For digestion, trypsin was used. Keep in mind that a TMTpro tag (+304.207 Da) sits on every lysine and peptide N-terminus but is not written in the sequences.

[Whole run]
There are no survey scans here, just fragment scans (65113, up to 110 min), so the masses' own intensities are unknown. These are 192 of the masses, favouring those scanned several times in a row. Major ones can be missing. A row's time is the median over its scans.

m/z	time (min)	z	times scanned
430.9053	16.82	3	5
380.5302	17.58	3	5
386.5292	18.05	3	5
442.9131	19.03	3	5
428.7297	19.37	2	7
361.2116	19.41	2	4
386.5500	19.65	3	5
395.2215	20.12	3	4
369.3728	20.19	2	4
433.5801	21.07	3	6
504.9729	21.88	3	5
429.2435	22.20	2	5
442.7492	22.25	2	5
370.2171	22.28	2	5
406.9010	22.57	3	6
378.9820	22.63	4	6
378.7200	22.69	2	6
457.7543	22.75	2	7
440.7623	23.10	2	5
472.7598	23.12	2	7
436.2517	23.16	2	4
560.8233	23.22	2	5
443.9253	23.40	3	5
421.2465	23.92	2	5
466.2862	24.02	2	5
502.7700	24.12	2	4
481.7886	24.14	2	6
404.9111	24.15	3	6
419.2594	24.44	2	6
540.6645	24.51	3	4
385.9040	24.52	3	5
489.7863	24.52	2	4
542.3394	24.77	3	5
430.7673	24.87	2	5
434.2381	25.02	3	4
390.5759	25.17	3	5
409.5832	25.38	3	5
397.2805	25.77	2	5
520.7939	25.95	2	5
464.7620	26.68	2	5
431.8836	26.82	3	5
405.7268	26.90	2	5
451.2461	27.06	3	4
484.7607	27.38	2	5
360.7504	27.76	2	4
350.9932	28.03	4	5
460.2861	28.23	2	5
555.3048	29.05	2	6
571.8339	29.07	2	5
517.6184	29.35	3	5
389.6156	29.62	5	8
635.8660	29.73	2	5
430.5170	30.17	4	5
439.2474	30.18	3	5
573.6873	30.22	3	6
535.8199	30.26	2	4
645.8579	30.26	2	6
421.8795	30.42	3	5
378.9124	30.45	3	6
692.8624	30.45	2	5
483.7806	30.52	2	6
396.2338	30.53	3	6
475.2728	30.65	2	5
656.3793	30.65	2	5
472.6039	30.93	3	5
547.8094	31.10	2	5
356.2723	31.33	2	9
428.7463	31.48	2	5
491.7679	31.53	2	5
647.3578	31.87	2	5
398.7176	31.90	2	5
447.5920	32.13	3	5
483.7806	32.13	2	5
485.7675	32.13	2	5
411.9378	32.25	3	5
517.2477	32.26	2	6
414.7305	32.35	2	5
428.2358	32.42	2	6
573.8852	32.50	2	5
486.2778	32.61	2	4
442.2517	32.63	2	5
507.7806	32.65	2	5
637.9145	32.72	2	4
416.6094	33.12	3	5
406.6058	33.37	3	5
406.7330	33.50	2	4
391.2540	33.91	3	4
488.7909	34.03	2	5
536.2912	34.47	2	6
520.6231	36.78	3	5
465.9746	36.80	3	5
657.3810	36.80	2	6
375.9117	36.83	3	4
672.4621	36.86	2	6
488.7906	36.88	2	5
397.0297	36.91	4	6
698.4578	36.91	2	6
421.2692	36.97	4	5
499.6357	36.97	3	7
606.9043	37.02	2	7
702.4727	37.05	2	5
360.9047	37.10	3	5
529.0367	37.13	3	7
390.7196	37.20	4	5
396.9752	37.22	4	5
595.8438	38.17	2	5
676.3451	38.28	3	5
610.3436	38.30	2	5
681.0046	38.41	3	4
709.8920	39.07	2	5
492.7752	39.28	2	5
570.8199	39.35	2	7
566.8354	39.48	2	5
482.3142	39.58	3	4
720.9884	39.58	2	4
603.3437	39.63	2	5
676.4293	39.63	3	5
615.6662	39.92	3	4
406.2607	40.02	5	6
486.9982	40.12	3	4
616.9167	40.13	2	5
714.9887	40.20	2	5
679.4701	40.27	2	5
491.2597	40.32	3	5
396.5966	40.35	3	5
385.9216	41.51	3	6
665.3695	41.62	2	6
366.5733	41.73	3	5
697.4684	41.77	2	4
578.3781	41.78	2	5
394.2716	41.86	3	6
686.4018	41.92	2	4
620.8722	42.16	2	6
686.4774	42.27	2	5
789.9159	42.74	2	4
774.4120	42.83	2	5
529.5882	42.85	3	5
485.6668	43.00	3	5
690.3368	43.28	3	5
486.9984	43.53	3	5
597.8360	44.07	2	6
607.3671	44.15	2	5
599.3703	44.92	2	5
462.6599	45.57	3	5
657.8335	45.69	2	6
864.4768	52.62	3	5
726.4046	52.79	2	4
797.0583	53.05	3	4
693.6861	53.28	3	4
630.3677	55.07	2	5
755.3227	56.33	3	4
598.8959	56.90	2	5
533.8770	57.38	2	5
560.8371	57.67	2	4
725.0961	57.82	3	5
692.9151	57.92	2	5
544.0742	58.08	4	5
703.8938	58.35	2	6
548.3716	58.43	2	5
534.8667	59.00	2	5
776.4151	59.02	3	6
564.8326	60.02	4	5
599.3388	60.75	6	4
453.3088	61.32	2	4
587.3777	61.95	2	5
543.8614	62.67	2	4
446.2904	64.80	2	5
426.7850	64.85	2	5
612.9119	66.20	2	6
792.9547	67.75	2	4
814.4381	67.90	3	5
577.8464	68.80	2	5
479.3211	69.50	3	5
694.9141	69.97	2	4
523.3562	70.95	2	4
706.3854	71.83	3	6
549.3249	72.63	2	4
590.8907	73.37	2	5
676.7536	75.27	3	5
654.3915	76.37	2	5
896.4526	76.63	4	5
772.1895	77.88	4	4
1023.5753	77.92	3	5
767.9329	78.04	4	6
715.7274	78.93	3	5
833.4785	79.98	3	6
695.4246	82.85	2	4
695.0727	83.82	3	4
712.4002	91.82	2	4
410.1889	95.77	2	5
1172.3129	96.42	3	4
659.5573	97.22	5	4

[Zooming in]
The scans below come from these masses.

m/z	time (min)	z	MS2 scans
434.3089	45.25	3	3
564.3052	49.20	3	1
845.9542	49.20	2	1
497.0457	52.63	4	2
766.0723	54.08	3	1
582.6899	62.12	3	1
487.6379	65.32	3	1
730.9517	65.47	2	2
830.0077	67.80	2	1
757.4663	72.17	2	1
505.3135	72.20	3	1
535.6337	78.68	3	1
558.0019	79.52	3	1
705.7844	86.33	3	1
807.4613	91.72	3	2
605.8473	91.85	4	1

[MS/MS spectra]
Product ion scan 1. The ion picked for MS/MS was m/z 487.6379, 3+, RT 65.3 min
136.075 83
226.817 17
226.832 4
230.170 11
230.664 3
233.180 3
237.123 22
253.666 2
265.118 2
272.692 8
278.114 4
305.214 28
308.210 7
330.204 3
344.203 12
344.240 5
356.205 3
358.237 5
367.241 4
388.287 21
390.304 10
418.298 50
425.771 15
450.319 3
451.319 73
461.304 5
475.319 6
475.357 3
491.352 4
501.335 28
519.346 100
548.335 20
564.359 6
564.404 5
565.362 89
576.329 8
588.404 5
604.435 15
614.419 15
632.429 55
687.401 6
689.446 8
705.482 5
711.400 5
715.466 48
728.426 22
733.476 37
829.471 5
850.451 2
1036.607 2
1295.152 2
Annotated peaks:
451.32,y1
565.36,y2
728.43,y3
829.47,y4
418.30,b1
519.35,b2
632.43,b3
733.48,b4
548.34,y2-NH3
711.40,y3-NH3
356.21,y3-NH3 2+
501.34,b2-H2O
614.42,b3-H2O
715.47,b4-H2O
390.30,a1
491.35,a2
604.44,a3
705.48,a4
237.12,int(TY-CO)
265.12,int(TY)
278.11,int(YN)
136.08,imm Y
305.21,tag ion
Leading candidate: LTLTYNK, probability 99%

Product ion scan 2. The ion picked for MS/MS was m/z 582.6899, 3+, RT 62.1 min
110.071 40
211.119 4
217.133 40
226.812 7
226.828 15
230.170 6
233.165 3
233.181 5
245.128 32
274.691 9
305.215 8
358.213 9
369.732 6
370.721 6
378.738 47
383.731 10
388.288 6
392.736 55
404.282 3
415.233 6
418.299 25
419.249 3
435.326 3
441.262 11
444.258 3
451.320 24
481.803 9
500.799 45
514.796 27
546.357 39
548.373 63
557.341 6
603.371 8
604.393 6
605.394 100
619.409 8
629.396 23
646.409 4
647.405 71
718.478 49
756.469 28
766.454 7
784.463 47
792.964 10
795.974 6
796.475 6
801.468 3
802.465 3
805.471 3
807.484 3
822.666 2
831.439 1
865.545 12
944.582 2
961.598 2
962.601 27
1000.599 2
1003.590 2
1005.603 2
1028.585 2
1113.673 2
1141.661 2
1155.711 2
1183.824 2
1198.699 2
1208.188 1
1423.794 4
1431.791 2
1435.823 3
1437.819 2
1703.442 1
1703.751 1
Annotated peaks:
451.32,y1
548.37,y2
274.69,y2 2+
605.39,y3
718.48,y4
865.55,y5
962.60,y6
481.80,y6 2+
418.30,b1
546.36,b2
647.41,b3
784.46,b4
392.74,b4 2+
441.26,b5 2+
1028.59,b6
514.80,b6 2+
1141.66,b7
1198.70,b8
629.40,b3-H2O
766.45,b4-H2O
383.73,b4-H2O 2+
619.41,a3
756.47,a4
1113.67,a7
217.13,int(PF-CO)
245.13,int(PF)
358.21,int(PFL)
415.23,int(PFLG)
110.07,imm H
305.22,tag ion
Leading candidate: LQTHPFLGPK, probability 99%

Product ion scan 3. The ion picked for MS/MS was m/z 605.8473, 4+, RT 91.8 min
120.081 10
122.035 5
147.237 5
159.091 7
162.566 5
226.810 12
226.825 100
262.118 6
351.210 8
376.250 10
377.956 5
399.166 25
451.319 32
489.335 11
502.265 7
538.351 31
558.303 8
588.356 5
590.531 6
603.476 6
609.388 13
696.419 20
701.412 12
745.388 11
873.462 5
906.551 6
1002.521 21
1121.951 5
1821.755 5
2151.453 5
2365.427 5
Annotated peaks:
451.32,y1
538.35,y2
609.39,y3
696.42,y4
906.55,y6
376.25,b1
489.34,b2
701.41,b4
1002.52,b6
399.17,int(DPW)
159.09,imm W
Leading candidate: ALDPWDLLAQSPISASK, probability 99%

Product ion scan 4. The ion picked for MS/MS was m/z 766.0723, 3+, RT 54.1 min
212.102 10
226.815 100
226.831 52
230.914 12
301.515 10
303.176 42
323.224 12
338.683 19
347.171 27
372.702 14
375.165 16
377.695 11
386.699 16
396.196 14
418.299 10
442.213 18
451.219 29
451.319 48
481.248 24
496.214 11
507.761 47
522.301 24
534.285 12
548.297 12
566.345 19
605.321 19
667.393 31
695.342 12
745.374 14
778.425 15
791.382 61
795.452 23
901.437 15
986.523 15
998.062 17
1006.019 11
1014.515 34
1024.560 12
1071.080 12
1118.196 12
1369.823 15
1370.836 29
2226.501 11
Annotated peaks:
451.32,y1
566.35,y2
667.39,y3
795.45,y4
548.30,b2
386.70,b4 2+
901.44,b5
451.22,b5 2+
1014.52,b6
507.76,b6 2+
778.43,y4-NH3
377.70,b4-H2O 2+
442.21,b5-H2O 2+
986.52,a6
212.10,int(PGG)
375.17,int(PGGY)
Leading candidate: NEHSELPGGYIQTDK, probability 99%

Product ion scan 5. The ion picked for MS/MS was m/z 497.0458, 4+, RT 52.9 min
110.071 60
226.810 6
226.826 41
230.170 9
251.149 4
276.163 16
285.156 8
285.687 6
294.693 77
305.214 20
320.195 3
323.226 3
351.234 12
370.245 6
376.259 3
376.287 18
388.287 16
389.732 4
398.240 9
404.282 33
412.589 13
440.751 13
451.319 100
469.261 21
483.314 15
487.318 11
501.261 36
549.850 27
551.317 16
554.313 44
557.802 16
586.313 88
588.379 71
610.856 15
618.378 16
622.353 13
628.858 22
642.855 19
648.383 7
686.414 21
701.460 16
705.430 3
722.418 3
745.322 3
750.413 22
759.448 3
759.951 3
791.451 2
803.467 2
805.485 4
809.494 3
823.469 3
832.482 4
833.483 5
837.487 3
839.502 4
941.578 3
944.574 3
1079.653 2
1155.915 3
Annotated peaks:
451.32,y1
588.38,y2
294.69,y2 2+
701.46,y3
351.23,y3 2+
549.85,y8 2+
618.38,y9 2+
412.59,y9 3+
791.45,y12 2+
404.28,b1
551.32,b2
622.35,b3
750.41,b4
501.26,b7 2+
557.80,b8 2+
586.31,b9 2+
642.86,b10 2+
759.45,y12-CH4SO 2+
487.32,b2-CH4SO
686.41,b4-CH4SO
823.47,b5-CH4SO
376.29,a1
722.42,a4
251.15,int(IH)
285.16,int(GGLG)
110.07,imm H
305.21,tag ion
759.95,y12-CH4SO 2+ 13C
Leading candidate: VM[Oxidation]AQHGGLGIIHK, probability 99%

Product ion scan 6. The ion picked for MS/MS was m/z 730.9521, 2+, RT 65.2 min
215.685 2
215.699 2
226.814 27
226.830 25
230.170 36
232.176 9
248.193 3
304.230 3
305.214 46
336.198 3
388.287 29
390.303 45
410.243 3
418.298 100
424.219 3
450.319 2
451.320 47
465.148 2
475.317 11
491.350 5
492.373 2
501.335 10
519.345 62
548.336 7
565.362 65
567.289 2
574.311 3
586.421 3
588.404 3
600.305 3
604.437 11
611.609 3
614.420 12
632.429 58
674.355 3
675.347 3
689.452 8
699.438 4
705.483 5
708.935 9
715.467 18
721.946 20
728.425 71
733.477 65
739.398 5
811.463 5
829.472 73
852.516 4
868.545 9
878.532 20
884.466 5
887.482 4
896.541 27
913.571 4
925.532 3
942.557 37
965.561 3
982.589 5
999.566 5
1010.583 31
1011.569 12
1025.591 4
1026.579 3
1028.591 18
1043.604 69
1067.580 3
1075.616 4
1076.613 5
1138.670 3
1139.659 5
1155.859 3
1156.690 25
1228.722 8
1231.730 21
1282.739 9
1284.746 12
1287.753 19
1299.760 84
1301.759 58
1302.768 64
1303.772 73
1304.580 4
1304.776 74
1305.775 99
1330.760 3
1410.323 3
The same neutral mass as scan 1, in a different charge state and at about the same time. The peaks in common include scan 1's b1, b2, b3, b4, y1, y2, y3 and y4.
Annotated peaks:
451.32,y1
565.36,y2
728.43,y3
829.47,y4
942.56,y5
1043.60,y6
418.30,b1
519.35,b2
632.43,b3
733.48,b4
896.54,b5
1010.58,b6
548.34,y2-NH3
811.46,y4-H2O
925.53,y5-NH3
1025.59,y6-H2O
1026.58,y6-NH3
501.34,b2-H2O
614.42,b3-H2O
715.47,b4-H2O
878.53,b5-H2O
390.30,a1
491.35,a2
604.44,a3
705.48,a4
868.55,a5
982.59,a6
721.95,p-H2O 2+
305.21,tag ion
Leading candidate: LTLTYNK, probability 99%

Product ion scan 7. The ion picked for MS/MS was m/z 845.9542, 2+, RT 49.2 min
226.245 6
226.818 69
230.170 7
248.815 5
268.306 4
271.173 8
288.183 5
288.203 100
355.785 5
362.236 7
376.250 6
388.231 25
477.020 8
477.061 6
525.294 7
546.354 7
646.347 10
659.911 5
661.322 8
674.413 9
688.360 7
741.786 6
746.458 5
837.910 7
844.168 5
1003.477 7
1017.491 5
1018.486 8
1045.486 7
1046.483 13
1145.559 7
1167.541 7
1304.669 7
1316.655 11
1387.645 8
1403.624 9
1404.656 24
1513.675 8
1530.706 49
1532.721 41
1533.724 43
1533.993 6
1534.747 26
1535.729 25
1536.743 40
Annotated peaks:
388.23,y4
661.32,y7
1017.49,y11
1145.56,y12
376.25,b1
546.35,b3
674.41,b4
Leading candidate: AGIQAVGEGTDVGGR, probability 90%
Probably co-isolated: GYYNGGEVGSDIR/2 at m/z 845.92, with y2 288.20, b2 525.29, y6 646.35, b3 688.36, y10 1003.48, b7 1045.49

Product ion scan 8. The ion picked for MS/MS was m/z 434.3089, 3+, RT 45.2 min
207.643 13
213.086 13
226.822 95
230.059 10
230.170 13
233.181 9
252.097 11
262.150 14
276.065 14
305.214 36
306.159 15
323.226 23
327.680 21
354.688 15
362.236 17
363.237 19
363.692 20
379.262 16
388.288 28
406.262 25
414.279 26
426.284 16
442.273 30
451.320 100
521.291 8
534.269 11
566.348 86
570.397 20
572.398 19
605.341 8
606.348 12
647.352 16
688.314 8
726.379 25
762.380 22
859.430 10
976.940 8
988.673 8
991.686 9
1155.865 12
Annotated peaks: nothing assigned
Leading candidate: no peptide assigned

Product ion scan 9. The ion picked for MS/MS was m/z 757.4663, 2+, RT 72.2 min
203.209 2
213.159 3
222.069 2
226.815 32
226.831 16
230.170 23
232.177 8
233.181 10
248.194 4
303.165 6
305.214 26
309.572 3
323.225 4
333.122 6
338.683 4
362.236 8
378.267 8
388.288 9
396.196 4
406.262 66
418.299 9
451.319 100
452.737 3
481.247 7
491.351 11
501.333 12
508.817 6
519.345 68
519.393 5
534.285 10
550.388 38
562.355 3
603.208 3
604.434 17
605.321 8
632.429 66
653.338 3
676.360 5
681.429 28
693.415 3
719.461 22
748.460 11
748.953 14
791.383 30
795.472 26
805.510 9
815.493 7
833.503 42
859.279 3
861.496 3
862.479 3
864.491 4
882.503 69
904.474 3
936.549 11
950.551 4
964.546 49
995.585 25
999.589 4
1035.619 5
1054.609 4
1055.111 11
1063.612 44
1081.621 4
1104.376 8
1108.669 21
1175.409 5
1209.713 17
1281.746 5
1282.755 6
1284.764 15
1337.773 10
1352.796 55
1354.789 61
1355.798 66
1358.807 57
Annotated peaks:
451.32,y1
550.39,y2
681.43,y3
795.47,y4
882.50,y5
995.59,y6
1108.67,y7
406.26,b1
519.35,b2
632.43,b3
719.46,b4
833.50,b5
964.55,b6
1063.61,b7
864.49,y5-H2O
501.33,b2-H2O
815.49,b5-H2O
378.27,a1
491.35,a2
604.43,a3
805.51,a5
936.55,a6
1035.62,a7
748.46,p-H2O 2+
748.95,p-NH3 2+
333.12,int(SNM)
305.21,tag ion
Leading candidate: TLISNMVK, probability 99%

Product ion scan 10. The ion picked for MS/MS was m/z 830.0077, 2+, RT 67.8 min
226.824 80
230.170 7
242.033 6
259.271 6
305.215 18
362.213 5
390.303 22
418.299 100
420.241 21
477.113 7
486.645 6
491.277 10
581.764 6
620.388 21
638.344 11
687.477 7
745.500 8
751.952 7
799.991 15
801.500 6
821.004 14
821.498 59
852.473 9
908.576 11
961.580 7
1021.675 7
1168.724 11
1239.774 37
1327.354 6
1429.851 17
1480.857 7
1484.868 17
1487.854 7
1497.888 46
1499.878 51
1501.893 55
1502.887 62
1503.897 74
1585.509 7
Annotated peaks:
908.58,y5
1021.68,y6
1168.72,y7
1239.77,y8
620.39,y8 2+
420.24,b1
491.28,b2
638.34,b3
852.47,b5
1484.87,b8
821.00,p-H2O 2+
821.50,p-NH3 2+
305.22,tag ion
Leading candidate: DAFLTSLKR, probability 99%

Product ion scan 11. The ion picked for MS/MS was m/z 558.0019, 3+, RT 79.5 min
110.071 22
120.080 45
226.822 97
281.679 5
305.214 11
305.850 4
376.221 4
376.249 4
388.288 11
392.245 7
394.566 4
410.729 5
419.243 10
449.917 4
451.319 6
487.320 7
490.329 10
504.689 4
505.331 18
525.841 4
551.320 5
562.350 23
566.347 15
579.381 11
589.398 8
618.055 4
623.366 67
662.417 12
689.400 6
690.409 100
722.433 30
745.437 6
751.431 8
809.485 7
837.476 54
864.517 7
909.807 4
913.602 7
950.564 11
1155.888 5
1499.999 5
Annotated peaks:
566.35,y2
623.37,y3
722.43,y4
392.25,b1
505.33,b2
562.35,b3
690.41,b4
837.48,b5
950.56,b6
487.32,b2-H2O
662.42,a4
809.49,a5
490.33,int(GK)
589.40,int(VGK)
120.08,imm F
305.21,tag ion
Leading candidate: SIGQFLVGKD, probability 99%

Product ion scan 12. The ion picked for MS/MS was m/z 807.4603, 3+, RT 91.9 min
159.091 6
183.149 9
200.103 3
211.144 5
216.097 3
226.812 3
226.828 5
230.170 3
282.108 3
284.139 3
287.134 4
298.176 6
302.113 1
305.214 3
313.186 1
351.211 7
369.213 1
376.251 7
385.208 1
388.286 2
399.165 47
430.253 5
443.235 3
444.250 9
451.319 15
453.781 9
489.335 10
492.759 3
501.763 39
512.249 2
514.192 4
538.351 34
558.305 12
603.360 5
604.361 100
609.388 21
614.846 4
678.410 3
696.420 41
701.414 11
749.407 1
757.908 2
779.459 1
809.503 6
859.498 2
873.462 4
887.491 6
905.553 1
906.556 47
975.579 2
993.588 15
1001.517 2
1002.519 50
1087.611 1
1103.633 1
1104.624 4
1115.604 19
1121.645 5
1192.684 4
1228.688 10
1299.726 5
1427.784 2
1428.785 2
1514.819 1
Same neutral mass as scan 3, at another charge and at about the same time. Recurring here: that scan's b2, b4, b6, y1, y2, y3, y4 and y6.
Annotated peaks:
451.32,y1
538.35,y2
609.39,y3
696.42,y4
809.50,y5
906.56,y6
453.78,y6 2+
993.59,y7
1121.65,y8
1192.68,y9
376.25,b1
489.34,b2
604.36,b3
701.41,b4
887.49,b5
1002.52,b6
1115.60,b7
1228.69,b8
1299.73,b9
1427.78,b10
1514.82,b11
678.41,y4-H2O
975.58,y7-H2O
1103.63,y8-H2O
1104.62,y8-NH3
859.50,a5
1087.61,a7
183.15,int(PI-CO)
200.10,int(AQ)
211.14,int(PI)
216.10,int(QS)
284.14,int(PW)
287.13,int(AQS)
298.18,int(SPI)
302.11,int(WD)
313.19,int(LAQ)
369.21,int(PISA)
385.21,int(SPIS)
399.17,int(DPW)
512.25,int(LDPW)
514.19,int(DPWD)
159.09,imm W
305.21,tag ion
1428.79,b10 13C
Leading candidate: ALDPWDLLAQSPISASK, probability 99%

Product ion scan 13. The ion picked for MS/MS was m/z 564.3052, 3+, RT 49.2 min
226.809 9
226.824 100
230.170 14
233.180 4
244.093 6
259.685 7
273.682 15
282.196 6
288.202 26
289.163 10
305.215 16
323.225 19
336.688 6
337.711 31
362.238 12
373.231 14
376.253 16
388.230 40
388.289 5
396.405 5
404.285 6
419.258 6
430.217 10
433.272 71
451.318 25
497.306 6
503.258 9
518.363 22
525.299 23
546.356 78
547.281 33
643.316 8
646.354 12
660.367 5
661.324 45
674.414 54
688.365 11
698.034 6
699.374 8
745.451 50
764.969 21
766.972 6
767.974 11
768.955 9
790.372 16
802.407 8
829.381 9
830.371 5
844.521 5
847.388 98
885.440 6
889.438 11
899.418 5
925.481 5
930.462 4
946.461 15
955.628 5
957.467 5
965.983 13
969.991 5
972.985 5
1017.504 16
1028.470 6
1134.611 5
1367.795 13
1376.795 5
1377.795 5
The same neutral mass as scan 7, in a different charge state and at about the same time. Recurring here: that scan's b1, b3, b4, y4, y7 and y11.
Annotated peaks:
289.16,y3
388.23,y4
503.26,y5
661.32,y7
790.37,y8
847.39,y9
946.46,y10
1017.50,y11
376.25,b1
433.27,b2
546.36,b3
674.41,b4
745.45,b5
844.52,b6
643.32,y7-H2O
829.38,y9-H2O
830.37,y9-NH3
518.36,a3
244.09,int(GEG)
305.22,tag ion
Leading candidate: AGIQAVGEGTDVGGR, probability 99%
Probably co-isolated: GYYNGGEVGSDIR/3 at m/z 564.28, with y2 288.20, b2 525.30, y5 547.28, y6 646.35, b3 688.37, b4 802.41, y9 889.44

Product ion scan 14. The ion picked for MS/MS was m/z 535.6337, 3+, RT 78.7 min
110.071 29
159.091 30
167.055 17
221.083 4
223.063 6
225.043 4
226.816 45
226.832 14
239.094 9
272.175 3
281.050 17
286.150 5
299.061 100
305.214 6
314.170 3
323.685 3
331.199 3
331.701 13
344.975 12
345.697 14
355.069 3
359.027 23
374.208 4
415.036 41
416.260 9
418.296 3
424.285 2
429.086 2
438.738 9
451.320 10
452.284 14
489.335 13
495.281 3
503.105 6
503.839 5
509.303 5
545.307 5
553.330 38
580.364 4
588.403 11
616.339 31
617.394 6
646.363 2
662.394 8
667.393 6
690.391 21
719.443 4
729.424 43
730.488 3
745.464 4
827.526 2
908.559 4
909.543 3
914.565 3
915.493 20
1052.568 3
Annotated peaks:
416.26,y3
545.31,y4
616.34,y5
729.42,y6
915.49,y7
1052.57,y8
452.28,b1
553.33,b2
690.39,b3
345.70,b3 2+
438.74,b4 2+
495.28,b5 2+
286.15,y2-NH3
424.29,a1
662.39,a3
314.17,int(LAE)
110.07,imm H
159.09,imm W
305.21,tag ion
Leading candidate: FTHWLAEIQR, probability 99%

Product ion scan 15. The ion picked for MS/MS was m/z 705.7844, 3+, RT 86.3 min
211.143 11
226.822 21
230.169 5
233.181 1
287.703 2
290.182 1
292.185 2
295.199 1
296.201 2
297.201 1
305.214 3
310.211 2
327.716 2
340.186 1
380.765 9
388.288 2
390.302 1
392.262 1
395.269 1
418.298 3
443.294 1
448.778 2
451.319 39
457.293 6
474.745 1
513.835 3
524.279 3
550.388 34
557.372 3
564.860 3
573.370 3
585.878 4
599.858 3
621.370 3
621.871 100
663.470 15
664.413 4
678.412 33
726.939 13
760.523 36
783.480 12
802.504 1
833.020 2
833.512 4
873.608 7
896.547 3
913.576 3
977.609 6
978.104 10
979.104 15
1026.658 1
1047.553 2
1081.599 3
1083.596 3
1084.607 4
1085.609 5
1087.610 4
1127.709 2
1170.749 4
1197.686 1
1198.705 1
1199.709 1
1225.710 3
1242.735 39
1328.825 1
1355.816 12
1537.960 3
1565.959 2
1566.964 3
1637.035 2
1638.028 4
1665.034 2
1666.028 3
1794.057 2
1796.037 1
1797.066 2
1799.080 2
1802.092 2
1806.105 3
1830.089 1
Annotated peaks:
451.32,y1
550.39,y2
663.47,y3
760.52,y4
380.77,y4 2+
873.61,y5
418.30,b1
287.70,b2 2+
913.58,b5
457.29,b5 2+
1026.66,b6
513.84,b6 2+
1127.71,b7
1242.74,b8
621.87,b8 2+
1355.82,b9
678.41,b9 2+
726.94,b10 2+
1565.96,b11
783.48,b11 2+
1665.03,b12
833.02,b12 2+
557.37,b2-NH3
327.72,b3-NH3 2+
896.55,b5-NH3
448.78,b5-NH3 2+
1225.71,b8-NH3
390.30,a1
1537.96,a11
1637.04,a12
211.14,int(PL)
310.21,int(PLV)
340.19,int(PLE)
305.21,tag ion
1566.96,b11 13C
1638.03,a12 13C
1666.03,b12 13C
Leading candidate: LRPLELTDLPLVK, probability 99%

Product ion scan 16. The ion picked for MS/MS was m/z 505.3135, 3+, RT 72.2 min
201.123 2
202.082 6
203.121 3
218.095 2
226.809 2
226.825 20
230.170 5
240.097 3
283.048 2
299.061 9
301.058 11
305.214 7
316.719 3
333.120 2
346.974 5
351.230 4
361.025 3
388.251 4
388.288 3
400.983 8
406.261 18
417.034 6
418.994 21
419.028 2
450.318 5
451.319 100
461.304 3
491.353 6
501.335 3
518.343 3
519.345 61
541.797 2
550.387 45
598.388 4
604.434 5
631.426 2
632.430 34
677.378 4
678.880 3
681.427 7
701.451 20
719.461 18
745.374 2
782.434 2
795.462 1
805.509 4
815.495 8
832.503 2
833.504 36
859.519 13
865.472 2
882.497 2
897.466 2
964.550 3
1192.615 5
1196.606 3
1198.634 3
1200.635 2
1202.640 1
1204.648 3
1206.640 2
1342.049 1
Same neutral mass as scan 9, in a different charge state and at about the same time. Recurring here: that scan's b3, b4, b5, b6, y1, y2, y3 and y5.
Annotated peaks:
451.32,y1
550.39,y2
681.43,y3
882.50,y5
406.26,b1
519.35,b2
632.43,b3
719.46,b4
833.50,b5
964.55,b6
865.47,y5-NH3
501.34,b2-H2O
701.45,b4-H2O
815.50,b5-H2O
491.35,a2
604.43,a3
805.51,a5
201.12,int(IS)
202.08,int(SN)
333.12,int(SNM)
305.21,tag ion
Leading candidate: TLISNMVK, probability 99%

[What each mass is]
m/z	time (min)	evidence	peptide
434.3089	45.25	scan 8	unlabelled
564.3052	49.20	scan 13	AGIQAVGEGTDVGGR
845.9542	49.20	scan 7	AGIQAVGEGTDVGGR
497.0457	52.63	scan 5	VM[Oxidation]AQHGGLGIIHK
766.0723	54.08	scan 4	NEHSELPGGYIQTDK
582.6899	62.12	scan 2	LQTHPFLGPK
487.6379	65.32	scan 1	LTLTYNK
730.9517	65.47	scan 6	LTLTYNK
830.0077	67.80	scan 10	DAFLTSLKR
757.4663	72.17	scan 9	TLISNMVK
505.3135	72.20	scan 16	TLISNMVK
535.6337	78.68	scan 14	FTHWLAEIQR
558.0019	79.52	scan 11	SIGQFLVGKD
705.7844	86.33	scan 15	LRPLELTDLPLVK
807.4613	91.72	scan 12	ALDPWDLLAQSPISASK
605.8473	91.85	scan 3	ALDPWDLLAQSPISASK